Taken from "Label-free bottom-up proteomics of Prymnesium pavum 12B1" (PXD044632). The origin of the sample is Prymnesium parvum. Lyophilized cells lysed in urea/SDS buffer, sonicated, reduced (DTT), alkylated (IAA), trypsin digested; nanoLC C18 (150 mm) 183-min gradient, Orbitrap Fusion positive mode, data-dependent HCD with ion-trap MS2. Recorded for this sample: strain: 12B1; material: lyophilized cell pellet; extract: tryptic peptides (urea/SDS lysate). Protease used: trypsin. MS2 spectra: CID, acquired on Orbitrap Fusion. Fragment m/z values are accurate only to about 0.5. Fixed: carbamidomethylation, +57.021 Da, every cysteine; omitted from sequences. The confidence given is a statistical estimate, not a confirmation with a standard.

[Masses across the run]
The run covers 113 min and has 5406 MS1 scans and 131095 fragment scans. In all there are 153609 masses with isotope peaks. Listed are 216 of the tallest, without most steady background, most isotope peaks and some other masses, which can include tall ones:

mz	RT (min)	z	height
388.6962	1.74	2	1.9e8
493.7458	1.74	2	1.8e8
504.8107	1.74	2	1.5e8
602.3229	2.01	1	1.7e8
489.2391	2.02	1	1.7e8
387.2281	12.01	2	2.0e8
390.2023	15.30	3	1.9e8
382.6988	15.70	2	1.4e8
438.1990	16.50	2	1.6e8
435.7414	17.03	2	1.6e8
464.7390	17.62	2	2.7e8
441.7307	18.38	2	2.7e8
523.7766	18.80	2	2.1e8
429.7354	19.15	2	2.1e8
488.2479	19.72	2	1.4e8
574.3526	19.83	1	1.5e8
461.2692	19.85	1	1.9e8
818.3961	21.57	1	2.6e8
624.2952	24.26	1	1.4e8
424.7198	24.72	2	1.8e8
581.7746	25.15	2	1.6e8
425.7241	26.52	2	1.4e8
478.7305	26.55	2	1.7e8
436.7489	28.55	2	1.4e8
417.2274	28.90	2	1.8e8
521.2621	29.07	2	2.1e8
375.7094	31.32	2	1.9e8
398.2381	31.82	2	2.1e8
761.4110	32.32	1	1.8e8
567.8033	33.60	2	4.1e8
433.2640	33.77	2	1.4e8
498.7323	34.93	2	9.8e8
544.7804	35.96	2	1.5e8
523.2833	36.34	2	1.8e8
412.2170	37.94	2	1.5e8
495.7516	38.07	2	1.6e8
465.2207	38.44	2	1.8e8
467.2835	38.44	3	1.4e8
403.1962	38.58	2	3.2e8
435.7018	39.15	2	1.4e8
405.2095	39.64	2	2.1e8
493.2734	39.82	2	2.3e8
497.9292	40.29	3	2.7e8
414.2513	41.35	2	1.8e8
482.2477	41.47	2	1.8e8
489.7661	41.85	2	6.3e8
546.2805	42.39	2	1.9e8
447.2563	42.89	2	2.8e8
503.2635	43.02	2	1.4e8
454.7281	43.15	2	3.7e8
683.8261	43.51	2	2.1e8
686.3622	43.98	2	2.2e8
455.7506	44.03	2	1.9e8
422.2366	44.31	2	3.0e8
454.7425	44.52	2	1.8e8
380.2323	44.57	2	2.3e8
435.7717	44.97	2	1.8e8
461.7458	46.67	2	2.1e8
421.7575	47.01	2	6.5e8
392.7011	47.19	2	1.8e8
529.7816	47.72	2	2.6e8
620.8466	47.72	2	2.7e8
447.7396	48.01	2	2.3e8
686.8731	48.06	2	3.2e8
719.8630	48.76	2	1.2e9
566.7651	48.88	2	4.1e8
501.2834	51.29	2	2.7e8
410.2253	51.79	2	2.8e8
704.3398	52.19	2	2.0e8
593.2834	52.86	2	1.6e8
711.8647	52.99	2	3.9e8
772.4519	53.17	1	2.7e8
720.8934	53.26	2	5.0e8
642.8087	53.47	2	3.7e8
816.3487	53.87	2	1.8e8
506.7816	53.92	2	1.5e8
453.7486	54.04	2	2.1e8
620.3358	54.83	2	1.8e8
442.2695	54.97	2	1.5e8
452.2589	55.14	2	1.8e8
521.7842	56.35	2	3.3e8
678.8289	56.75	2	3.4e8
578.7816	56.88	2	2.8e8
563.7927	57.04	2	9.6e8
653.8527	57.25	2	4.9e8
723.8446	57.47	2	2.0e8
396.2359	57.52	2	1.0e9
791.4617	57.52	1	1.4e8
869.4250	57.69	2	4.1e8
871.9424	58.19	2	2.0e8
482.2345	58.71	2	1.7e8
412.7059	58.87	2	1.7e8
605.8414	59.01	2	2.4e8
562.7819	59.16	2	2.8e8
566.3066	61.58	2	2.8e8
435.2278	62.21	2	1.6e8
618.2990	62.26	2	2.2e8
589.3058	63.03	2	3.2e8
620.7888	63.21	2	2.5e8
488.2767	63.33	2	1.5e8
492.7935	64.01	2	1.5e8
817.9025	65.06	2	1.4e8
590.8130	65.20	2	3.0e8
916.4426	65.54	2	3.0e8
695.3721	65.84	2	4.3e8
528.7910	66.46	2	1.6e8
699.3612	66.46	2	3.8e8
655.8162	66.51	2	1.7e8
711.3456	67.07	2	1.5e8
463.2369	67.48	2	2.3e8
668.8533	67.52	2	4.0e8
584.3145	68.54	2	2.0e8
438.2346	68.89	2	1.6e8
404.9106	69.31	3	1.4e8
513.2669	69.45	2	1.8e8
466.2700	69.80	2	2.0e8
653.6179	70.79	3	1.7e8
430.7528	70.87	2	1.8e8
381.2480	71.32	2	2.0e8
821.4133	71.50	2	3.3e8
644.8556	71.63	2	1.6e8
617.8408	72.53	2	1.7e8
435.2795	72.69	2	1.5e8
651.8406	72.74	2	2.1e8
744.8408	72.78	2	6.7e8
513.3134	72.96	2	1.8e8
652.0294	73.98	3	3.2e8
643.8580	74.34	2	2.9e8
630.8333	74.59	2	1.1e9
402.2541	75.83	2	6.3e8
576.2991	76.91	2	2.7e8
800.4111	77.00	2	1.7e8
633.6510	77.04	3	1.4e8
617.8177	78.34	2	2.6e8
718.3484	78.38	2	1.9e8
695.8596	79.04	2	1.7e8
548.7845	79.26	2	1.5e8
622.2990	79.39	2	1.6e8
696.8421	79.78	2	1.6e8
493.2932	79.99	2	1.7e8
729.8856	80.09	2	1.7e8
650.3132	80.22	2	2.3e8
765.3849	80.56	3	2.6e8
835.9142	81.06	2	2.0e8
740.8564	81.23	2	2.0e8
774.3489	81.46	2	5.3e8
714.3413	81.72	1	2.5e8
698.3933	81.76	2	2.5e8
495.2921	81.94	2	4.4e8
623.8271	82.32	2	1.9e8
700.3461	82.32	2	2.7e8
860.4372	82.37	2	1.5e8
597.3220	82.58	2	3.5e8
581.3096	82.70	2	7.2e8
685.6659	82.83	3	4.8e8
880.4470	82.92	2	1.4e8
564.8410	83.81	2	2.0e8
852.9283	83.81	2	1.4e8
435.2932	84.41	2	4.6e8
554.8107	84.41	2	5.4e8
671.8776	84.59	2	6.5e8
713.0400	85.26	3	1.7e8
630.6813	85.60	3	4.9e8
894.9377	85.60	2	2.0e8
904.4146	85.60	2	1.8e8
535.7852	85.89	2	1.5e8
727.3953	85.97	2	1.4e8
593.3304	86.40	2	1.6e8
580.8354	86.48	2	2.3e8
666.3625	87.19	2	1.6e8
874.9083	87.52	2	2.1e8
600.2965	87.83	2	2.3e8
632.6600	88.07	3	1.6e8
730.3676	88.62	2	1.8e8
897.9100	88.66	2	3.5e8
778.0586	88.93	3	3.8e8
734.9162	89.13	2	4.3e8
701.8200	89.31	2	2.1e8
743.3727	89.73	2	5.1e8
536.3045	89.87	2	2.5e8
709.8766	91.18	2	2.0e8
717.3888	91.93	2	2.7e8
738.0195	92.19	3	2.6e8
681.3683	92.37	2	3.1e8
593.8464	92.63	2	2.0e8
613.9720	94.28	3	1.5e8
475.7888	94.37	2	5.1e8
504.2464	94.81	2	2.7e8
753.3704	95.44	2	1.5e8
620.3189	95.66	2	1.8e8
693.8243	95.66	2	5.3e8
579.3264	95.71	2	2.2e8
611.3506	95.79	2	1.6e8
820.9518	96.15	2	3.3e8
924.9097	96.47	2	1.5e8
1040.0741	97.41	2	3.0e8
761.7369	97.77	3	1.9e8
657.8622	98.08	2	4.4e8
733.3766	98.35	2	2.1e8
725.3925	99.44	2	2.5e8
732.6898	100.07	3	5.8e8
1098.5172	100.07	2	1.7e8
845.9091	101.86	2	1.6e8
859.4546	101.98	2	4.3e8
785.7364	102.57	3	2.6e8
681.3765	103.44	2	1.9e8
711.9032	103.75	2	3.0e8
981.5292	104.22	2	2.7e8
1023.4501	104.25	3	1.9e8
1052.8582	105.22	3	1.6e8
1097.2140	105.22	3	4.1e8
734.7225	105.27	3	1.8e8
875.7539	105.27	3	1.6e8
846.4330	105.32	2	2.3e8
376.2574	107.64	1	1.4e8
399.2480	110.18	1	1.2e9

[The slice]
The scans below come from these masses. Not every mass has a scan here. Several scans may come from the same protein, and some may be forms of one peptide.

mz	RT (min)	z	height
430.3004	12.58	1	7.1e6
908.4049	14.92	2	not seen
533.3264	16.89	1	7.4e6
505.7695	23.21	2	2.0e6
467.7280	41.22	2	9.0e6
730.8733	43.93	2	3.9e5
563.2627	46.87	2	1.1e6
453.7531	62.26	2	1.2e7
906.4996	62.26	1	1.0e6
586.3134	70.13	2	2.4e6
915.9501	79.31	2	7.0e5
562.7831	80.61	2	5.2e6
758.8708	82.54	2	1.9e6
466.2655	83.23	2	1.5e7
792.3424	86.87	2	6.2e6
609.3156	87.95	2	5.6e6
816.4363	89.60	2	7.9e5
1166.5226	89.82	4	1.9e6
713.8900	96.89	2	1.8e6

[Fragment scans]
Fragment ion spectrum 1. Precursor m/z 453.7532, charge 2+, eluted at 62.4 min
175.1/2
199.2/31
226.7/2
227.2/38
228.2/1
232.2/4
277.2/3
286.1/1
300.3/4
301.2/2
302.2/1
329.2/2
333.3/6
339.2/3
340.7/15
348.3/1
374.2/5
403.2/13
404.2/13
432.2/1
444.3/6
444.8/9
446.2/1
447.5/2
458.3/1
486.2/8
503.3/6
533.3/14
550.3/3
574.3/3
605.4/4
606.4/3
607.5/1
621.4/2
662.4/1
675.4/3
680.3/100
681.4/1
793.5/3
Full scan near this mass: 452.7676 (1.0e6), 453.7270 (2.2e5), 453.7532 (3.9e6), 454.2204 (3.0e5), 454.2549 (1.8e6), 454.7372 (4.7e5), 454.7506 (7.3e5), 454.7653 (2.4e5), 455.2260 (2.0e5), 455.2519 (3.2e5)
ID: LLFEATGR (99%)
Annotated peaks:
175.1/2 unassigned
199.2/31 a(2)
226.7/2 unassigned
227.2/38 b(2)
228.2/1 unassigned
232.2/4 y(2)
277.2/3 unassigned
286.1/1 unassigned
300.3/4 unassigned
301.2/2 unassigned
302.2/1 unassigned
329.2/2 unassigned
333.3/6 y(3)
339.2/3 unassigned
340.7/15 y(6)²⁺
348.3/1 unassigned
374.2/5 b(3)
403.2/13 unassigned
404.2/13 y(4)
432.2/1 unassigned
444.3/6 unassigned
444.8/9 precursor-H2O²⁺
446.2/1 unassigned
447.5/2 unassigned
458.3/1 unassigned
486.2/8 b(4)-NH3
503.3/6 b(4)
533.3/14 y(5)
550.3/3 unassigned
574.3/3 b(5)
605.4/4 unassigned
606.4/3 unassigned
607.5/1 unassigned
621.4/2 unassigned
662.4/1 unassigned
675.4/3 b(6)
680.3/100 y(6)
681.4/1 y(6) M+1
793.5/3 y(7)

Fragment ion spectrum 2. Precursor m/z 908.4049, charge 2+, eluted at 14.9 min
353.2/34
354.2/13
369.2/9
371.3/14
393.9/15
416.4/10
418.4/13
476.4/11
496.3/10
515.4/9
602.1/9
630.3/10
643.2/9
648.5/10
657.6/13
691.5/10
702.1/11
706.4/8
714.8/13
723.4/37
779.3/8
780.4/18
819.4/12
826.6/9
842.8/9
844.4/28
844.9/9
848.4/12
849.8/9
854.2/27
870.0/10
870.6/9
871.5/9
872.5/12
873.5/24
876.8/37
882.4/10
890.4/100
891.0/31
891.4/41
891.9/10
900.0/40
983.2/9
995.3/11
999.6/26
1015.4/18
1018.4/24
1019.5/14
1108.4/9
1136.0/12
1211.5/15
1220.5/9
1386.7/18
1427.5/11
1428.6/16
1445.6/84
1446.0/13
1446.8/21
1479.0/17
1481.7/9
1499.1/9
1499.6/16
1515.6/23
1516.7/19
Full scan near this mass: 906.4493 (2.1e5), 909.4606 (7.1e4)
ID: ANGQPQTTNSDSGQEPGK (85%)
Annotated peaks:
353.2/34 b(4)-H2O
354.2/13 unassigned
369.2/9 unassigned
371.3/14 b(4)
393.9/15 unassigned
416.4/10 unassigned
418.4/13 unassigned
476.4/11 unassigned
496.3/10 unassigned
515.4/9 unassigned
602.1/9 unassigned
630.3/10 unassigned
643.2/9 unassigned
648.5/10 unassigned
657.6/13 unassigned
691.5/10 unassigned
702.1/11 y(7)
706.4/8 unassigned
714.8/13 unassigned
723.4/37 y(14)²⁺
779.3/8 unassigned
780.4/18 b(8)-H2O
819.4/12 unassigned
826.6/9 unassigned
842.8/9 unassigned
844.4/28 unassigned
844.9/9 unassigned
848.4/12 unassigned
849.8/9 unassigned
854.2/27 unassigned
870.0/10 unassigned
870.6/9 unassigned
871.5/9 unassigned
872.5/12 unassigned
873.5/24 unassigned
876.8/37 unassigned
882.4/10 unassigned
890.4/100 unassigned
891.0/31 unassigned
891.4/41 unassigned
891.9/10 unassigned
900.0/40 unassigned
983.2/9 unassigned
995.3/11 unassigned
999.6/26 b(10)
1015.4/18 unassigned
1018.4/24 y(10)
1019.5/14 y(10) M+1
1108.4/9 unassigned
1136.0/12 unassigned
1211.5/15 unassigned
1220.5/9 y(12)
1386.7/18 b(14)
1427.5/11 unassigned
1428.6/16 y(14)-NH3
1445.6/84 y(14)
1446.0/13 unassigned
1446.8/21 unassigned
1479.0/17 unassigned
1481.7/9 unassigned
1499.1/9 unassigned
1499.6/16 unassigned
1515.6/23 b(15)
1516.7/19 b(15) M+1

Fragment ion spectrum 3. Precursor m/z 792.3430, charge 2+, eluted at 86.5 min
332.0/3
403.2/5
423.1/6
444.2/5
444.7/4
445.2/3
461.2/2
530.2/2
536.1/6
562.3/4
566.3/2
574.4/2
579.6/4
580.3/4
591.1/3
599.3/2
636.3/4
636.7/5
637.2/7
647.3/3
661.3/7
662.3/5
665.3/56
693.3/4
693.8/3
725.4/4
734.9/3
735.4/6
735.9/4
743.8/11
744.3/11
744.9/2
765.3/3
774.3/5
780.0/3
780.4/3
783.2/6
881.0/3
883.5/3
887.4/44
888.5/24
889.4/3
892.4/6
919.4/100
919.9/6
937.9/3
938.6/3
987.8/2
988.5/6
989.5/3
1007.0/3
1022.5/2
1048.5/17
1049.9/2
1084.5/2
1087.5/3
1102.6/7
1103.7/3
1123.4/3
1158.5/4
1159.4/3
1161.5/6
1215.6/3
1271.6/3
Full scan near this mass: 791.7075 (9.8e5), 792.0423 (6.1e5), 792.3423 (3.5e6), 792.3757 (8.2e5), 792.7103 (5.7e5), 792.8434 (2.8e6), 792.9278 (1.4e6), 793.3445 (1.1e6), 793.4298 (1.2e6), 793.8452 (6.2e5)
ID: NCSREERNDFEK (85%)
Annotated peaks:
332.0/3 unassigned
403.2/5 unassigned
423.1/6 y(3)
444.2/5 unassigned
444.7/4 unassigned
445.2/3 unassigned
461.2/2 unassigned
530.2/2 unassigned
536.1/6 unassigned
562.3/4 unassigned
566.3/2 unassigned
574.4/2 unassigned
579.6/4 unassigned
580.3/4 unassigned
591.1/3 unassigned
599.3/2 unassigned
636.3/4 unassigned
636.7/5 unassigned
637.2/7 unassigned
647.3/3 b(5)
661.3/7 unassigned
662.3/5 unassigned
665.3/56 unassigned
693.3/4 unassigned
693.8/3 unassigned
725.4/4 unassigned
734.9/3 unassigned
735.4/6 unassigned
735.9/4 unassigned
743.8/11 unassigned
744.3/11 unassigned
744.9/2 unassigned
765.3/3 unassigned
774.3/5 unassigned
780.0/3 unassigned
780.4/3 unassigned
783.2/6 unassigned
881.0/3 unassigned
883.5/3 unassigned
887.4/44 unassigned
888.5/24 unassigned
889.4/3 unassigned
892.4/6 unassigned
919.4/100 y(7)-H2O
919.9/6 unassigned
937.9/3 unassigned
938.6/3 unassigned
987.8/2 unassigned
988.5/6 unassigned
989.5/3 unassigned
1007.0/3 unassigned
1022.5/2 unassigned
1048.5/17 y(8)-H2O
1049.9/2 unassigned
1084.5/2 unassigned
1087.5/3 unassigned
1102.6/7 unassigned
1103.7/3 unassigned
1123.4/3 unassigned
1158.5/4 unassigned
1159.4/3 unassigned
1161.5/6 b(9)
1215.6/3 unassigned
1271.6/3 unassigned

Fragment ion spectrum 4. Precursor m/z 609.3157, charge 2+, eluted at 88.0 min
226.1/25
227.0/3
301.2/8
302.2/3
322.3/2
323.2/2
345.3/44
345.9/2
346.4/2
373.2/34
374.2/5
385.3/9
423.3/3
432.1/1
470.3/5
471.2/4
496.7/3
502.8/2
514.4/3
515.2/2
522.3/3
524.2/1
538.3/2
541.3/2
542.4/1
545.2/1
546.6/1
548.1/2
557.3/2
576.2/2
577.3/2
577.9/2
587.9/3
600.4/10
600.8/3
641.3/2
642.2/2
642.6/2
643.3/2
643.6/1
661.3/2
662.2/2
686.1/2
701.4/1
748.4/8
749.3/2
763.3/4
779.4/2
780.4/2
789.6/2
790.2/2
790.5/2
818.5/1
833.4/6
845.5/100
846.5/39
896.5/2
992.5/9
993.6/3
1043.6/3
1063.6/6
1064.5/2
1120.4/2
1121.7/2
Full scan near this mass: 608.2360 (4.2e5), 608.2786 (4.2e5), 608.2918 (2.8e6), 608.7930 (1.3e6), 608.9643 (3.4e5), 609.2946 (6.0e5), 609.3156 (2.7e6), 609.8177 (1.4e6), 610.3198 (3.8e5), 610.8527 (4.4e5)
ID: not identified

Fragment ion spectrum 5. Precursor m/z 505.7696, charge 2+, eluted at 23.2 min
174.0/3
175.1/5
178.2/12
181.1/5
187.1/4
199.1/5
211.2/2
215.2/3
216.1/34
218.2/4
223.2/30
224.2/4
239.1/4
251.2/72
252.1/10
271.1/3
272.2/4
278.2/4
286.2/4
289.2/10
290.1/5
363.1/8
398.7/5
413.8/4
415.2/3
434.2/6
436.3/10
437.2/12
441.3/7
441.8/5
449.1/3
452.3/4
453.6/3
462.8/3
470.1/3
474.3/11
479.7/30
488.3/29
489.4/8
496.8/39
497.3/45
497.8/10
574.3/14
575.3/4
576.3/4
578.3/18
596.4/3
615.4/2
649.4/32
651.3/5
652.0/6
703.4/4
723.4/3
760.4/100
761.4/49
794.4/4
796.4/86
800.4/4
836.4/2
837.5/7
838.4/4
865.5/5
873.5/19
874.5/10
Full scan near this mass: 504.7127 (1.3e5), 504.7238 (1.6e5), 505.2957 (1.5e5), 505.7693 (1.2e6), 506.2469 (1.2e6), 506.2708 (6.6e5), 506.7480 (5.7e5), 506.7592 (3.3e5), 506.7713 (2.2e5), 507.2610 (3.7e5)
ID: HLGEASLQR (99%)
Annotated peaks:
174.0/3 unassigned
175.1/5 y(1)
178.2/12 unassigned
181.1/5 unassigned
187.1/4 unassigned
199.1/5 unassigned
211.2/2 unassigned
215.2/3 unassigned
216.1/34 unassigned
218.2/4 unassigned
223.2/30 a(2)
224.2/4 unassigned
239.1/4 unassigned
251.2/72 b(2)
252.1/10 unassigned
271.1/3 unassigned
272.2/4 unassigned
278.2/4 unassigned
286.2/4 y(2)-NH3
289.2/10 unassigned
290.1/5 unassigned
363.1/8 unassigned
398.7/5 unassigned
413.8/4 unassigned
415.2/3 unassigned
434.2/6 unassigned
436.3/10 unassigned
437.2/12 b(4)
441.3/7 unassigned
441.8/5 unassigned
449.1/3 unassigned
452.3/4 unassigned
453.6/3 unassigned
462.8/3 unassigned
470.1/3 unassigned
474.3/11 unassigned
479.7/30 unassigned
488.3/29 unassigned
489.4/8 unassigned
496.8/39 unassigned
497.3/45 precursor-H2O²⁺
497.8/10 unassigned
574.3/14 y(5)
575.3/4 y(5) M+1
576.3/4 unassigned
578.3/18 unassigned
596.4/3 unassigned
615.4/2 unassigned
649.4/32 unassigned
651.3/5 unassigned
652.0/6 unassigned
703.4/4 y(6)
723.4/3 unassigned
760.4/100 y(7)
761.4/49 y(7) M+1
794.4/4 unassigned
796.4/86 unassigned
800.4/4 unassigned
836.4/2 b(8)
837.5/7 unassigned
838.4/4 unassigned
865.5/5 unassigned
873.5/19 y(8)
874.5/10 y(8) M+1

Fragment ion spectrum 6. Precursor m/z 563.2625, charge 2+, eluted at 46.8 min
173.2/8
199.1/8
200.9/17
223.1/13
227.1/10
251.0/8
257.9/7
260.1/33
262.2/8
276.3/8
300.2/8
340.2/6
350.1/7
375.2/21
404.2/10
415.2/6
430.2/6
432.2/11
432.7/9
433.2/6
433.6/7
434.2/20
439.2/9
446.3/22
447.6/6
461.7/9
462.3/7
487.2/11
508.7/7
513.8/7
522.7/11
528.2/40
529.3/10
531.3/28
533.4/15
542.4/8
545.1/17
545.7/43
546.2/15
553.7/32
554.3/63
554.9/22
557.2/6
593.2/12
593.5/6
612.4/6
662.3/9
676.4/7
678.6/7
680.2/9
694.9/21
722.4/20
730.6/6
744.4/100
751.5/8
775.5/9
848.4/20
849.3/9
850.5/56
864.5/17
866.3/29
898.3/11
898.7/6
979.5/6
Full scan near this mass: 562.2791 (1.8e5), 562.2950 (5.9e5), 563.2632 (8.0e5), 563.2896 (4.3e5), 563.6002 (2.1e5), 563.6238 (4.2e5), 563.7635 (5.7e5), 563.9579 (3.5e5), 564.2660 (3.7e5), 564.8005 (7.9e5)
ID: M(+15.99)QQEFADLK (99%)
Annotated peaks:
173.2/8 unassigned
199.1/8 unassigned
200.9/17 unassigned
223.1/13 unassigned
227.1/10 unassigned
251.0/8 unassigned
257.9/7 unassigned
260.1/33 y(2)
262.2/8 unassigned
276.3/8 unassigned
300.2/8 unassigned
340.2/6 unassigned
350.1/7 unassigned
375.2/21 y(3)
404.2/10 b(3)
415.2/6 unassigned
430.2/6 unassigned
432.2/11 unassigned
432.7/9 unassigned
433.2/6 unassigned
433.6/7 unassigned
434.2/20 unassigned
439.2/9 unassigned
446.3/22 y(4)
447.6/6 unassigned
461.7/9 unassigned
462.3/7 unassigned
487.2/11 unassigned
508.7/7 unassigned
513.8/7 unassigned
522.7/11 unassigned
528.2/40 unassigned
529.3/10 unassigned
531.3/28 unassigned
533.4/15 b(4)
542.4/8 unassigned
545.1/17 unassigned
545.7/43 unassigned
546.2/15 unassigned
553.7/32 unassigned
554.3/63 precursor-H2O²⁺
554.9/22 unassigned
557.2/6 unassigned
593.2/12 unassigned
593.5/6 unassigned
612.4/6 unassigned
662.3/9 b(5)-H2O
676.4/7 unassigned
678.6/7 unassigned
680.2/9 b(5)
694.9/21 unassigned
722.4/20 y(6)
730.6/6 unassigned
744.4/100 unassigned
751.5/8 unassigned
775.5/9 unassigned
848.4/20 b(7)-H2O
849.3/9 unassigned
850.5/56 y(7)
864.5/17 unassigned
866.3/29 b(7)
898.3/11 unassigned
898.7/6 unassigned
979.5/6 b(8)

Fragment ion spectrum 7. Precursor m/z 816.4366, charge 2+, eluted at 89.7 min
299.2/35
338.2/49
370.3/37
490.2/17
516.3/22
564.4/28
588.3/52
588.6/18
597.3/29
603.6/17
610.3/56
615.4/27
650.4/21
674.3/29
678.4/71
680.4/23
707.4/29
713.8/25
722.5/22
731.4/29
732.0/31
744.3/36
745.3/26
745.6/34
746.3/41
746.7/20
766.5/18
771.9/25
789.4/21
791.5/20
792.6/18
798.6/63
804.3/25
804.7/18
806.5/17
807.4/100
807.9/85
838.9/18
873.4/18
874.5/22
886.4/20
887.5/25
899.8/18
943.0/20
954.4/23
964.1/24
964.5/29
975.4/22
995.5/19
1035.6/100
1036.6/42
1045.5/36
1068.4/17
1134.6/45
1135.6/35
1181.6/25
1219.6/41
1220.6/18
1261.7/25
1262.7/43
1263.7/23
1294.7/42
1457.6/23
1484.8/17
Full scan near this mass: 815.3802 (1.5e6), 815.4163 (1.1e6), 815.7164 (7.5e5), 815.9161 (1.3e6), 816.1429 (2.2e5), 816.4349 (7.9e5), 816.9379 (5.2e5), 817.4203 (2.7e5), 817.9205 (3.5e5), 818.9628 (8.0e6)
ID: VAQAQVDEINLLYR (99%)
Annotated peaks:
299.2/35 b(3)
338.2/49 y(2)
370.3/37 b(4)
490.2/17 unassigned
516.3/22 unassigned
564.4/28 y(4)
588.3/52 unassigned
588.6/18 unassigned
597.3/29 b(6)
603.6/17 unassigned
610.3/56 unassigned
615.4/27 unassigned
650.4/21 unassigned
674.3/29 unassigned
678.4/71 y(5)
680.4/23 unassigned
707.4/29 unassigned
713.8/25 unassigned
722.5/22 y(12)-H2O²⁺
731.4/29 y(12)²⁺
732.0/31 unassigned
744.3/36 unassigned
745.3/26 unassigned
745.6/34 unassigned
746.3/41 unassigned
746.7/20 unassigned
766.5/18 unassigned
771.9/25 unassigned
789.4/21 unassigned
791.5/20 y(6)
792.6/18 unassigned
798.6/63 unassigned
804.3/25 unassigned
804.7/18 unassigned
806.5/17 unassigned
807.4/100 precursor-H2O²⁺
807.9/85 unassigned
838.9/18 unassigned
873.4/18 unassigned
874.5/22 unassigned
886.4/20 unassigned
887.5/25 unassigned
899.8/18 unassigned
943.0/20 unassigned
954.4/23 b(9)
964.1/24 unassigned
964.5/29 unassigned
975.4/22 unassigned
995.5/19 unassigned
1035.6/100 y(8)
1036.6/42 y(8) M+1
1045.5/36 unassigned
1068.4/17 b(10)
1134.6/45 y(9)
1135.6/35 y(9) M+1
1181.6/25 b(11)
1219.6/41 unassigned
1220.6/18 unassigned
1261.7/25 unassigned
1262.7/43 y(10)
1263.7/23 y(10) M+1
1294.7/42 b(12)
1457.6/23 unassigned
1484.8/17 unassigned

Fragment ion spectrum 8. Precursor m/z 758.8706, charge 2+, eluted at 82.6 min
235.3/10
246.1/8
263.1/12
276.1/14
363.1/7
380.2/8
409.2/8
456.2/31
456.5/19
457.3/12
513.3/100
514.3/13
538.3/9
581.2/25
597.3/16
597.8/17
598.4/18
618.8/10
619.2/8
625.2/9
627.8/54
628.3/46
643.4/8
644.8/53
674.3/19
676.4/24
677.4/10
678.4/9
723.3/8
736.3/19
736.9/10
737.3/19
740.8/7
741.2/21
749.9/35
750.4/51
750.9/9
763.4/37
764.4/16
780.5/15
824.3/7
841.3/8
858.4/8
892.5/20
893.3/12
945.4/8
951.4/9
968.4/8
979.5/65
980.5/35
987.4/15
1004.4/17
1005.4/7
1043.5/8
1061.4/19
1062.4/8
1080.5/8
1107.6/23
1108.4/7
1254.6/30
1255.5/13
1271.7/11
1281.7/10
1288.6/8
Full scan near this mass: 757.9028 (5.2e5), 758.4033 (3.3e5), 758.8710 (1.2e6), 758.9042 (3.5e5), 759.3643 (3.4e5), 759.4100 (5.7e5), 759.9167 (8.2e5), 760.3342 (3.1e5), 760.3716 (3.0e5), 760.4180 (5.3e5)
ID: YVFQSESYGPLAR (99%)
Annotated peaks:
235.3/10 a(2)
246.1/8 y(2)
263.1/12 b(2)
276.1/14 unassigned
363.1/7 unassigned
380.2/8 unassigned
409.2/8 unassigned
456.2/31 y(4)
456.5/19 unassigned
457.3/12 unassigned
513.3/100 y(5)
514.3/13 y(5) M+1
538.3/9 b(4)
581.2/25 unassigned
597.3/16 a(5)
597.8/17 unassigned
598.4/18 unassigned
618.8/10 unassigned
619.2/8 unassigned
625.2/9 b(5)
627.8/54 y(11)²⁺
628.3/46 unassigned
643.4/8 unassigned
644.8/53 unassigned
674.3/19 unassigned
676.4/24 y(6)
677.4/10 unassigned
678.4/9 unassigned
723.3/8 unassigned
736.3/19 b(6)-H2O
736.9/10 unassigned
737.3/19 unassigned
740.8/7 unassigned
741.2/21 unassigned
749.9/35 precursor-H2O²⁺
750.4/51 unassigned
750.9/9 unassigned
763.4/37 y(7)
764.4/16 y(7) M+1
780.5/15 unassigned
824.3/7 b(7)-NH3
841.3/8 b(7)
858.4/8 unassigned
892.5/20 y(8)
893.3/12 y(8) M+1
945.4/8 unassigned
951.4/9 unassigned
968.4/8 unassigned
979.5/65 y(9)
980.5/35 y(9) M+1
987.4/15 b(8)-NH3
1004.4/17 b(8)
1005.4/7 b(8) M+1
1043.5/8 b(9)-H2O
1061.4/19 b(9)
1062.4/8 b(9) M+1
1080.5/8 unassigned
1107.6/23 y(10)
1108.4/7 y(10) M+1
1254.6/30 y(11)
1255.5/13 y(11) M+1
1271.7/11 b(11)
1281.7/10 unassigned
1288.6/8 unassigned

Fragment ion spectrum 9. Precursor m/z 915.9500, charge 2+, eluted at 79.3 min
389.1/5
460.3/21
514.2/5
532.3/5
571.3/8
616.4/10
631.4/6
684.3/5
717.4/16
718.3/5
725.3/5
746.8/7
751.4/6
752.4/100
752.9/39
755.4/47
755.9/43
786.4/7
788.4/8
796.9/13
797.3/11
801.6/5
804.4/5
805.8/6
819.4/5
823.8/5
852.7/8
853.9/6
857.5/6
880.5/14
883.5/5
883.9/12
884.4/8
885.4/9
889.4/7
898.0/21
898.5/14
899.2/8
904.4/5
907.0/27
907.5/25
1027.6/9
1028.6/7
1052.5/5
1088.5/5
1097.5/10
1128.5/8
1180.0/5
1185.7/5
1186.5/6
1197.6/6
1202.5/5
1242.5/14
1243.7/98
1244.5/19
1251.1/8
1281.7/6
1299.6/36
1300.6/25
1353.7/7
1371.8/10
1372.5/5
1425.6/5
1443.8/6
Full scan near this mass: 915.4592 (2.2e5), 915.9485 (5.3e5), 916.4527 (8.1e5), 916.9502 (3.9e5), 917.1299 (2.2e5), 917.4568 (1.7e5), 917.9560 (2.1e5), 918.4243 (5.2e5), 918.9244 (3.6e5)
ID: YGTPIGGGTFYTGVANQK (99%)
Annotated peaks:
389.1/5 y(3)
460.3/21 y(4)
514.2/5 unassigned
532.3/5 b(5)
571.3/8 b(6)-H2O
616.4/10 y(6)
631.4/6 unassigned
684.3/5 unassigned
717.4/16 y(7)
718.3/5 y(7) M+1
725.3/5 unassigned
746.8/7 unassigned
751.4/6 unassigned
752.4/100 unassigned
752.9/39 unassigned
755.4/47 y(15)²⁺
755.9/43 unassigned
786.4/7 b(9)-H2O
788.4/8 unassigned
796.9/13 unassigned
797.3/11 unassigned
801.6/5 unassigned
804.4/5 b(9)
805.8/6 unassigned
819.4/5 unassigned
823.8/5 unassigned
852.7/8 unassigned
853.9/6 unassigned
857.5/6 unassigned
880.5/14 y(8)
883.5/5 unassigned
883.9/12 unassigned
884.4/8 unassigned
885.4/9 unassigned
889.4/7 unassigned
898.0/21 unassigned
898.5/14 unassigned
899.2/8 unassigned
904.4/5 unassigned
907.0/27 precursor-H2O²⁺
907.5/25 unassigned
1027.6/9 y(9)
1028.6/7 y(9) M+1
1052.5/5 unassigned
1088.5/5 unassigned
1097.5/10 unassigned
1128.5/8 y(10)
1180.0/5 unassigned
1185.7/5 y(11)
1186.5/6 unassigned
1197.6/6 b(12)-H2O
1202.5/5 unassigned
1242.5/14 y(12)
1243.7/98 unassigned
1244.5/19 unassigned
1251.1/8 unassigned
1281.7/6 y(13)-H2O
1299.6/36 y(13)
1300.6/25 y(13) M+1
1353.7/7 b(14)-H2O
1371.8/10 b(14)
1372.5/5 unassigned
1425.6/5 unassigned
1443.8/6 unassigned

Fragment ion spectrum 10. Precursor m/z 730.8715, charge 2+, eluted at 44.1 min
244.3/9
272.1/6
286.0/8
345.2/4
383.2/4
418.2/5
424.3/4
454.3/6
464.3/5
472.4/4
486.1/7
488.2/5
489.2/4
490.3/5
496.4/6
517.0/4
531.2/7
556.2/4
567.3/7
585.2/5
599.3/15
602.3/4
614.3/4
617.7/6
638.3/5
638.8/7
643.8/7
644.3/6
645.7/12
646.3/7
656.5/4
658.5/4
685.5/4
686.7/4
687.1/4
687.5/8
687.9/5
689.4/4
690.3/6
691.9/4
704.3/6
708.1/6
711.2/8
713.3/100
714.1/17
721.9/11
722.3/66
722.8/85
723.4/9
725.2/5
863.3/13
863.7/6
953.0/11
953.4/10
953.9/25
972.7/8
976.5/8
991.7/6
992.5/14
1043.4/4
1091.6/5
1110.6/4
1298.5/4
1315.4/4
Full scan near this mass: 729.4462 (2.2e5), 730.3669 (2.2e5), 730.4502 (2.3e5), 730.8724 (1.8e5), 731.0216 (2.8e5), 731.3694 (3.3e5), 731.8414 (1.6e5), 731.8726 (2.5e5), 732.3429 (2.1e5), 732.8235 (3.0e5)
ID: none found

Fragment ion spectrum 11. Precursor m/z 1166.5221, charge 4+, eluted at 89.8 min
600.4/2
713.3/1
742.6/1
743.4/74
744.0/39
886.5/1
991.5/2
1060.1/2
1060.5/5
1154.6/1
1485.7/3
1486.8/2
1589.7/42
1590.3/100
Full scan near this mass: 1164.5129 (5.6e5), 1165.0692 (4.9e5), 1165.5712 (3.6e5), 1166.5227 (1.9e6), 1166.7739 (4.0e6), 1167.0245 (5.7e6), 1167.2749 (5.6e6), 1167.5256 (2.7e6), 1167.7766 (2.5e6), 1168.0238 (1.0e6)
ID: HAEVDVVHINEPYSDLDYMAFM(+15.99)YSNEADRANDTGPRYSVR (30%); or HAEVDVVHINEPYSDLDYM(+15.99)AFMYSNEADRANDTGPRYSVR (30%)
These differ only in where the modification sits.
Annotated peaks (best match):
600.4/2 unassigned
713.3/1 unassigned
742.6/1 unassigned
743.4/74 b(13)-H2O²⁺ or b(19)³⁺
744.0/39 unassigned
886.5/1 unassigned
991.5/2 unassigned
1060.1/2 unassigned
1060.5/5 unassigned
1154.6/1 unassigned
1485.7/3 unassigned
1486.8/2 unassigned
1589.7/42 unassigned
1590.3/100 unassigned

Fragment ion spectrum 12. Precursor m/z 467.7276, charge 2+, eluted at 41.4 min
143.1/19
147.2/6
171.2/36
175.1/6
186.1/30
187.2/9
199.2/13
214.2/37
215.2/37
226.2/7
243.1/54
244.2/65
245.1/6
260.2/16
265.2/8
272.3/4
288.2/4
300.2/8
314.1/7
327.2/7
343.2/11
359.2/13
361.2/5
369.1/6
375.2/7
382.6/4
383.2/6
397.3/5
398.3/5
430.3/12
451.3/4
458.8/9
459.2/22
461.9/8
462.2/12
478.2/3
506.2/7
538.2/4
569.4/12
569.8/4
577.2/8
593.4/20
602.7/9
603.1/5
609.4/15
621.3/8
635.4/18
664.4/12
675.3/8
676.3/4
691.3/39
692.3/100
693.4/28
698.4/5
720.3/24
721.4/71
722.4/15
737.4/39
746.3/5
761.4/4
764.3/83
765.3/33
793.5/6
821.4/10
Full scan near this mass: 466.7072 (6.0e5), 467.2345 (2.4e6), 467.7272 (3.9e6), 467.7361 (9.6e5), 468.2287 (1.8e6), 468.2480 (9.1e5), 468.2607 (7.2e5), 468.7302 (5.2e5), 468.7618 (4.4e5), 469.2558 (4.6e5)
ID: IEAFDDPK (80%)
Annotated peaks:
143.1/19 unassigned
147.2/6 y(1)
171.2/36 unassigned
175.1/6 unassigned
186.1/30 unassigned
187.2/9 unassigned
199.2/13 unassigned
214.2/37 unassigned
215.2/37 a(2)
226.2/7 y(2)-H2O
243.1/54 b(2)
244.2/65 y(2)
245.1/6 unassigned
260.2/16 unassigned
265.2/8 unassigned
272.3/4 unassigned
288.2/4 unassigned
300.2/8 unassigned
314.1/7 b(3)
327.2/7 unassigned
343.2/11 unassigned
359.2/13 y(3)
361.2/5 unassigned
369.1/6 unassigned
375.2/7 unassigned
382.6/4 unassigned
383.2/6 unassigned
397.3/5 unassigned
398.3/5 unassigned
430.3/12 unassigned
451.3/4 unassigned
458.8/9 precursor-H2O²⁺
459.2/22 unassigned
461.9/8 unassigned
462.2/12 unassigned
478.2/3 unassigned
506.2/7 unassigned
538.2/4 unassigned
569.4/12 unassigned
569.8/4 unassigned
577.2/8 unassigned
593.4/20 unassigned
602.7/9 unassigned
603.1/5 unassigned
609.4/15 unassigned
621.3/8 y(5)
635.4/18 unassigned
664.4/12 unassigned
675.3/8 y(6)-NH3
676.3/4 y(6)-NH3 M+1
691.3/39 b(6)
692.3/100 y(6)
693.4/28 y(6) M+1
698.4/5 unassigned
720.3/24 unassigned
721.4/71 unassigned
722.4/15 unassigned
737.4/39 unassigned
746.3/5 unassigned
761.4/4 unassigned
764.3/83 unassigned
765.3/33 unassigned
793.5/6 unassigned
821.4/10 y(7)

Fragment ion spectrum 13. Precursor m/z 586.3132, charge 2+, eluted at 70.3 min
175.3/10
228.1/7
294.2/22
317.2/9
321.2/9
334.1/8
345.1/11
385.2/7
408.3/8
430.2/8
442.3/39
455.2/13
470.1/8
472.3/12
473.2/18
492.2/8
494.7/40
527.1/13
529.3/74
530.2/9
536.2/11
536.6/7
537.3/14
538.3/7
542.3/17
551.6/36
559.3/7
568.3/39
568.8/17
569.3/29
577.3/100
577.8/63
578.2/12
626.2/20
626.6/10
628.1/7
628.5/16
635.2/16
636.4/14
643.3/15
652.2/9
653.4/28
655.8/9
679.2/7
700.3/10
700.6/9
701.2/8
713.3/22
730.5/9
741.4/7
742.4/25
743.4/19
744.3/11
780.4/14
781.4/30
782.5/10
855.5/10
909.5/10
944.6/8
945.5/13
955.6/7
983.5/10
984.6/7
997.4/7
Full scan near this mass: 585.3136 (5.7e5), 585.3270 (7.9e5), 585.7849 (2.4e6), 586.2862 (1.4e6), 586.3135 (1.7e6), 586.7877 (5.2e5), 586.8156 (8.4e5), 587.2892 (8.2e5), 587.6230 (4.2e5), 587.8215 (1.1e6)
ID: QGMLNVSPIGR (99%)
Annotated peaks:
175.3/10 unassigned
228.1/7 unassigned
294.2/22 unassigned
317.2/9 b(3)
321.2/9 unassigned
334.1/8 unassigned
345.1/11 y(3)
385.2/7 unassigned
408.3/8 unassigned
430.2/8 b(4)
442.3/39 y(4)
455.2/13 unassigned
470.1/8 unassigned
472.3/12 unassigned
473.2/18 unassigned
492.2/8 unassigned
494.7/40 unassigned
527.1/13 b(5)-NH3
529.3/74 y(5)
530.2/9 y(5) M+1
536.2/11 unassigned
536.6/7 unassigned
537.3/14 unassigned
538.3/7 unassigned
542.3/17 unassigned
551.6/36 unassigned
559.3/7 unassigned
568.3/39 unassigned
568.8/17 unassigned
569.3/29 unassigned
577.3/100 precursor-H2O²⁺
577.8/63 unassigned
578.2/12 unassigned
626.2/20 b(6)-NH3
626.6/10 unassigned
628.1/7 unassigned
628.5/16 y(6)
635.2/16 unassigned
636.4/14 unassigned
643.3/15 b(6)
652.2/9 unassigned
653.4/28 unassigned
655.8/9 unassigned
679.2/7 unassigned
700.3/10 unassigned
700.6/9 unassigned
701.2/8 unassigned
713.3/22 b(7)-NH3
730.5/9 unassigned
741.4/7 unassigned
742.4/25 y(7)
743.4/19 unassigned
744.3/11 unassigned
780.4/14 unassigned
781.4/30 unassigned
782.5/10 unassigned
855.5/10 y(8)
909.5/10 unassigned
944.6/8 unassigned
945.5/13 unassigned
955.6/7 unassigned
983.5/10 unassigned
984.6/7 unassigned
997.4/7 b(10)

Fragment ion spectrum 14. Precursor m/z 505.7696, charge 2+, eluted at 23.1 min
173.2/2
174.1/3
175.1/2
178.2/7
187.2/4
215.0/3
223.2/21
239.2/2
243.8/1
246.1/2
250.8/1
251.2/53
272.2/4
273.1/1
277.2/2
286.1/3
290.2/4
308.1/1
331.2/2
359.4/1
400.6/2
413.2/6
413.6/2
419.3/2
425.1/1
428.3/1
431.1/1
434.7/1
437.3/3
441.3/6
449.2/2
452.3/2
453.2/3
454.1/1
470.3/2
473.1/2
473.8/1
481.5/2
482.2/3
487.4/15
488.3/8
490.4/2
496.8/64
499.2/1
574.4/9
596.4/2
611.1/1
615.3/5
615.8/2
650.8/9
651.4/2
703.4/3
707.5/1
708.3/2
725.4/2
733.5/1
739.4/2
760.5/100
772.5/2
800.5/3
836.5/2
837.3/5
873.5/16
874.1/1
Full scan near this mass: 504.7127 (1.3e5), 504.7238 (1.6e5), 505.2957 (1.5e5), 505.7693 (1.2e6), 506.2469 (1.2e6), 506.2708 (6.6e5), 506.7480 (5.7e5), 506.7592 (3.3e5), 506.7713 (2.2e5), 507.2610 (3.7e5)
Same precursor as scan 5 and at about the same time. The peaks in common include scan 5's b(2), b(4), y(5), y(6), y(7) and y(8).
ID: HLGEASLQR (98%)
Annotated peaks:
173.2/2 unassigned
174.1/3 unassigned
175.1/2 unassigned
178.2/7 unassigned
187.2/4 unassigned
215.0/3 unassigned
223.2/21 a(2)
239.2/2 unassigned
243.8/1 unassigned
246.1/2 unassigned
250.8/1 unassigned
251.2/53 b(2)
272.2/4 unassigned
273.1/1 unassigned
277.2/2 unassigned
286.1/3 y(2)-NH3
290.2/4 b(3)-H2O
308.1/1 unassigned
331.2/2 unassigned
359.4/1 unassigned
400.6/2 unassigned
413.2/6 unassigned
413.6/2 unassigned
419.3/2 unassigned
425.1/1 unassigned
428.3/1 unassigned
431.1/1 unassigned
434.7/1 unassigned
437.3/3 b(4)
441.3/6 unassigned
449.2/2 unassigned
452.3/2 unassigned
453.2/3 unassigned
454.1/1 unassigned
470.3/2 unassigned
473.1/2 unassigned
473.8/1 unassigned
481.5/2 unassigned
482.2/3 unassigned
487.4/15 unassigned
488.3/8 unassigned
490.4/2 unassigned
496.8/64 precursor-H2O²⁺
499.2/1 unassigned
574.4/9 y(5)
596.4/2 unassigned
611.1/1 unassigned
615.3/5 unassigned
615.8/2 unassigned
650.8/9 unassigned
651.4/2 unassigned
703.4/3 y(6)
707.5/1 unassigned
708.3/2 unassigned
725.4/2 unassigned
733.5/1 unassigned
739.4/2 unassigned
760.5/100 y(7)
772.5/2 unassigned
800.5/3 unassigned
836.5/2 unassigned
837.3/5 unassigned
873.5/16 y(8)
874.1/1 unassigned

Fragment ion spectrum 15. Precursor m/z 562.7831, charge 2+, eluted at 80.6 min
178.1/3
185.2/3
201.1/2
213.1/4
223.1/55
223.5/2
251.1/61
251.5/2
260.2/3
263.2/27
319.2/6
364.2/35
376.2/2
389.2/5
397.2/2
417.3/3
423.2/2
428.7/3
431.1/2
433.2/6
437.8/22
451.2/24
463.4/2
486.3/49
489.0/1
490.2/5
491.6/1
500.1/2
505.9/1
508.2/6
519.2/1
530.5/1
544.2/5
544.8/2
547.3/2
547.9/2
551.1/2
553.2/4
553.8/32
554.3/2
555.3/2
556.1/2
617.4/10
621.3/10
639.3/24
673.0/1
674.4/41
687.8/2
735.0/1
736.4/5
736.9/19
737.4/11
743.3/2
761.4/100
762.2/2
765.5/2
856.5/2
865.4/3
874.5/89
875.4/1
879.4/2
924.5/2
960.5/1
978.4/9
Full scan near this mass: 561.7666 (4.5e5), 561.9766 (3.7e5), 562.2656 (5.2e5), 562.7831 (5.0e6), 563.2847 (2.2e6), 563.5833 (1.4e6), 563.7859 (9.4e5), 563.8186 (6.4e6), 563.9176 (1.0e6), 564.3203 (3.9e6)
ID: SYLSGMPELK (99%)
Annotated peaks:
178.1/3 unassigned
185.2/3 unassigned
201.1/2 unassigned
213.1/4 unassigned
223.1/55 a(2)
223.5/2 unassigned
251.1/61 b(2)
251.5/2 unassigned
260.2/3 y(2)
263.2/27 unassigned
319.2/6 unassigned
364.2/35 b(3)
376.2/2 unassigned
389.2/5 y(3)
397.2/2 unassigned
417.3/3 unassigned
423.2/2 a(4)
428.7/3 unassigned
431.1/2 unassigned
433.2/6 b(4)-H2O
437.8/22 y(8)²⁺
451.2/24 b(4)
463.4/2 unassigned
486.3/49 y(4)
489.0/1 unassigned
490.2/5 b(5)-H2O
491.6/1 unassigned
500.1/2 unassigned
505.9/1 unassigned
508.2/6 b(5)
519.2/1 unassigned
530.5/1 unassigned
544.2/5 unassigned
544.8/2 unassigned
547.3/2 unassigned
547.9/2 unassigned
551.1/2 unassigned
553.2/4 unassigned
553.8/32 precursor-H2O²⁺
554.3/2 unassigned
555.3/2 unassigned
556.1/2 unassigned
617.4/10 y(5)
621.3/10 b(6)-H2O
639.3/24 b(6)
673.0/1 unassigned
674.4/41 y(6)
687.8/2 unassigned
735.0/1 unassigned
736.4/5 b(7)
736.9/19 unassigned
737.4/11 unassigned
743.3/2 unassigned
761.4/100 y(7)
762.2/2 unassigned
765.5/2 unassigned
856.5/2 unassigned
865.4/3 b(8)
874.5/89 y(8)
875.4/1 y(8) M+1
879.4/2 unassigned
924.5/2 unassigned
960.5/1 unassigned
978.4/9 b(9)

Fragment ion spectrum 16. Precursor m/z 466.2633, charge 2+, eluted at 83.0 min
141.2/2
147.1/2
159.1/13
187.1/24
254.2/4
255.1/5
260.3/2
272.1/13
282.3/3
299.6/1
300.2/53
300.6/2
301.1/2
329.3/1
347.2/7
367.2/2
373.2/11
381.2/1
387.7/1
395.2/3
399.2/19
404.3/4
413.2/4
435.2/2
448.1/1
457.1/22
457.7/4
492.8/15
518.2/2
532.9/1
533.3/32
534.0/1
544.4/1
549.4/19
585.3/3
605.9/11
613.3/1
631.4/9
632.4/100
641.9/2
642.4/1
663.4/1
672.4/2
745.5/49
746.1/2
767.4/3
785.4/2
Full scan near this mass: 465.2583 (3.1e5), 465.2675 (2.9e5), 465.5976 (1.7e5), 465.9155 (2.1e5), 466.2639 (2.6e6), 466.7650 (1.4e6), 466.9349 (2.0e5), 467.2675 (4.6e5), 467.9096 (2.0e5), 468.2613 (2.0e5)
ID: DAIVWSIK (99%)
Annotated peaks:
141.2/2 unassigned
147.1/2 unassigned
159.1/13 immonium W
187.1/24 b(2)
254.2/4 unassigned
255.1/5 unassigned
260.3/2 unassigned
272.1/13 a(3)
282.3/3 b(3)-H2O
299.6/1 unassigned
300.2/53 b(3)
300.6/2 unassigned
301.1/2 unassigned
329.3/1 unassigned
347.2/7 y(3)
367.2/2 unassigned
373.2/11 y(6)²⁺
381.2/1 unassigned
387.7/1 unassigned
395.2/3 unassigned
399.2/19 b(4)
404.3/4 unassigned
413.2/4 unassigned
435.2/2 unassigned
448.1/1 unassigned
457.1/22 precursor-H2O²⁺
457.7/4 unassigned
492.8/15 unassigned
518.2/2 unassigned
532.9/1 unassigned
533.3/32 y(4)
534.0/1 unassigned
544.4/1 unassigned
549.4/19 unassigned
585.3/3 b(5)
605.9/11 unassigned
613.3/1 unassigned
631.4/9 unassigned
632.4/100 y(5)
641.9/2 unassigned
642.4/1 unassigned
663.4/1 unassigned
672.4/2 unassigned
745.5/49 y(6)
746.1/2 unassigned
767.4/3 b(7)-H2O
785.4/2 unassigned

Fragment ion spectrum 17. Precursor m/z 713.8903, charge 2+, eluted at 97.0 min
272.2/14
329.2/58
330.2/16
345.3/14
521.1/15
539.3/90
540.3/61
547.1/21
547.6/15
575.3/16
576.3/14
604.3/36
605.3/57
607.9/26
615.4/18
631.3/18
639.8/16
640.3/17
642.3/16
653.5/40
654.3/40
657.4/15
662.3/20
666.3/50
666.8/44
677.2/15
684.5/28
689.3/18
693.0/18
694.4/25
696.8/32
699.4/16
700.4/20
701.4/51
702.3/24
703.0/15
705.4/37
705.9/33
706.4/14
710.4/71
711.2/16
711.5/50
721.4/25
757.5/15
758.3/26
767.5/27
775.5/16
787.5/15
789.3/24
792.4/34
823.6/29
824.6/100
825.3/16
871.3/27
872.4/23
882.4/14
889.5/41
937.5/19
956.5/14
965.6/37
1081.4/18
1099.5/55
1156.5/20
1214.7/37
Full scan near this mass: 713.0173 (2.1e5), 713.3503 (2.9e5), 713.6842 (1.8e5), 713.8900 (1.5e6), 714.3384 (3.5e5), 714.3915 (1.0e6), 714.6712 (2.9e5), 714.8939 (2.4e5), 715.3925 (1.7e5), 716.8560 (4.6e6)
ID: NVYNLLGNPLGPR (99%)
Annotated peaks:
272.2/14 y(2)
329.2/58 y(3)
330.2/16 unassigned
345.3/14 unassigned
521.1/15 unassigned
539.3/90 y(5)
540.3/61 unassigned
547.1/21 unassigned
547.6/15 unassigned
575.3/16 unassigned
576.3/14 unassigned
604.3/36 b(5)
605.3/57 unassigned
607.9/26 unassigned
615.4/18 unassigned
631.3/18 unassigned
639.8/16 unassigned
640.3/17 unassigned
642.3/16 unassigned
653.5/40 y(6)
654.3/40 unassigned
657.4/15 unassigned
662.3/20 unassigned
666.3/50 unassigned
666.8/44 unassigned
677.2/15 unassigned
684.5/28 unassigned
689.3/18 unassigned
693.0/18 unassigned
694.4/25 unassigned
696.8/32 unassigned
699.4/16 b(6)-H2O
700.4/20 b(6)-NH3
701.4/51 unassigned
702.3/24 unassigned
703.0/15 unassigned
705.4/37 precursor-H2O²⁺
705.9/33 unassigned
706.4/14 unassigned
710.4/71 y(7)
711.2/16 unassigned
711.5/50 unassigned
721.4/25 unassigned
757.5/15 b(7)-NH3
758.3/26 unassigned
767.5/27 unassigned
775.5/16 unassigned
787.5/15 unassigned
789.3/24 unassigned
792.4/34 unassigned
823.6/29 y(8)
824.6/100 unassigned
825.3/16 unassigned
871.3/27 unassigned
872.4/23 unassigned
882.4/14 unassigned
889.5/41 unassigned
937.5/19 unassigned
956.5/14 unassigned
965.6/37 unassigned
1081.4/18 unassigned
1099.5/55 unassigned
1156.5/20 unassigned
1214.7/37 unassigned

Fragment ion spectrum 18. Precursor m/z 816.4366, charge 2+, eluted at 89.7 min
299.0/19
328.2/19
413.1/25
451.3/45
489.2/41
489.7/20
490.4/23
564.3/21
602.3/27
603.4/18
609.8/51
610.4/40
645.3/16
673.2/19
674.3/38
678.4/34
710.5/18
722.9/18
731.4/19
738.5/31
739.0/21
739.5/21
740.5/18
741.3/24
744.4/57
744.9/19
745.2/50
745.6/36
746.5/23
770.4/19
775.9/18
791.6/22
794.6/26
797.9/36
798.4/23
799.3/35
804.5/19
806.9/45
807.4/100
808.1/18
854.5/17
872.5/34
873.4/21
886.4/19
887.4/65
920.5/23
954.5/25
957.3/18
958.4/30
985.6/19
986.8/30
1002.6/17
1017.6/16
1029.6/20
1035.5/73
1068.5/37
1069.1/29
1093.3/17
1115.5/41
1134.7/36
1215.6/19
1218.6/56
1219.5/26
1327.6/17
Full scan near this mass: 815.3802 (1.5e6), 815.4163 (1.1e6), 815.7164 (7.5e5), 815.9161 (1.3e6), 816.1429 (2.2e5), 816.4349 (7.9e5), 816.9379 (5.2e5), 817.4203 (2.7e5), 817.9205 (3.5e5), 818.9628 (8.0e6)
Same precursor as scan 7 and at about the same time. Shared peaks include that scan's b(9), b(10), y(4), y(5), y(6), y(8), y(9) and y(12)²⁺.
ID: VAQAQVDEINLLYR (99%)
Annotated peaks:
299.0/19 unassigned
328.2/19 unassigned
413.1/25 unassigned
451.3/45 y(3)
489.2/41 unassigned
489.7/20 unassigned
490.4/23 unassigned
564.3/21 y(4)
602.3/27 unassigned
603.4/18 unassigned
609.8/51 unassigned
610.4/40 unassigned
645.3/16 unassigned
673.2/19 unassigned
674.3/38 unassigned
678.4/34 y(5)
710.5/18 unassigned
722.9/18 unassigned
731.4/19 y(12)²⁺
738.5/31 unassigned
739.0/21 unassigned
739.5/21 unassigned
740.5/18 unassigned
741.3/24 unassigned
744.4/57 unassigned
744.9/19 unassigned
745.2/50 unassigned
745.6/36 unassigned
746.5/23 unassigned
770.4/19 unassigned
775.9/18 unassigned
791.6/22 y(6)
794.6/26 unassigned
797.9/36 unassigned
798.4/23 unassigned
799.3/35 unassigned
804.5/19 unassigned
806.9/45 unassigned
807.4/100 precursor-H2O²⁺
808.1/18 unassigned
854.5/17 unassigned
872.5/34 unassigned
873.4/21 unassigned
886.4/19 unassigned
887.4/65 unassigned
920.5/23 y(7)
954.5/25 b(9)
957.3/18 unassigned
958.4/30 unassigned
985.6/19 unassigned
986.8/30 unassigned
1002.6/17 unassigned
1017.6/16 y(8)-H2O
1029.6/20 unassigned
1035.5/73 y(8)
1068.5/37 b(10)
1069.1/29 unassigned
1093.3/17 unassigned
1115.5/41 unassigned
1134.7/36 y(9)
1215.6/19 unassigned
1218.6/56 unassigned
1219.5/26 unassigned
1327.6/17 unassigned

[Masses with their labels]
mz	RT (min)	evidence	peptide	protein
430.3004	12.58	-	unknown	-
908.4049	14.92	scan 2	ANGQPQTTNSDSGQEPGK	Uncharacterized protein (A0AB34IFJ2)
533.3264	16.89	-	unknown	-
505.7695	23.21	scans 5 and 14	HLGEASLQR	Phosphomannomutase (A0AB34JSZ5)
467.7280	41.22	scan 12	IEAFDDPK (uncertain)	-
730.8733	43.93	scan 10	unknown	-
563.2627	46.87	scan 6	M(+15.99)QQEFADLK	Phosphomannomutase (A0AB34JSZ5)
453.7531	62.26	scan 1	LLFEATGR	MHD domain-containing protein (A0AB34J213)
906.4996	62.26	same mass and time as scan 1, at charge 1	LLFEATGR	MHD domain-containing protein (A0AB34J213)
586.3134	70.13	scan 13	QGMLNVSPIGR	Phosphomannomutase (A0AB34JSZ5)
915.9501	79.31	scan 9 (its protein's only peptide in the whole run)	YGTPIGGGTFYTGVANQK	EF-hand domain-containing protein (A0AB34J039) (rests on one peptide)
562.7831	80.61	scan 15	SYLSGMPELK	MHD domain-containing protein (A0AB34J213)
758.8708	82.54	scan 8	YVFQSESYGPLAR	Uncharacterized protein (A0AB34IFJ2)
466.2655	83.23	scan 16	DAIVWSIK	MHD domain-containing protein (A0AB34J213)
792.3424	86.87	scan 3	NCSREERNDFEK	Phosphomannomutase (A0AB34JSZ5)
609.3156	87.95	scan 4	unknown	-
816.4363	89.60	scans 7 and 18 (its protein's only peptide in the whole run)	VAQAQVDEINLLYR	Calpain catalytic domain-containing protein (A0AB34IW46) (rests on one peptide)
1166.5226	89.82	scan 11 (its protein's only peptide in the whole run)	HAEVDVVHINEPYSDLDYMAFM(+15.99)YSNEADRANDTGPRYSVR (only a guess)	Glyceraldehyde 3-phosphate dehydrogenase NAD(P) binding domain-containing protein (A0AB34JDE4), if the peptide is right (rests on one peptide)
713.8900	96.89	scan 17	NVYNLLGNPLGPR	Uncharacterized protein (A0AB34IFJ2)

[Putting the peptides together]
- Scans 1, 15 and 16: 3 peptides of MHD domain-containing protein (AB1Y20_005811, A0AB34J213). These scans cover residues 199-208, 215-222 and 343-350 of its 428 residues.
- Scans 2, 8 and 17: 3 peptides of Uncharacterized protein (AB1Y20_013925, A0AB34IFJ2). These scans cover residues 236-248, 300-312 and 656-673 of its 829 residues.
- Scans 3, 5, 6, 13 and 14: 4 peptides of Phosphomannomutase (AB1Y20_019618, A0AB34JSZ5). These scans cover residues 89-97, 123-145 and 160-168 of its 260 residues.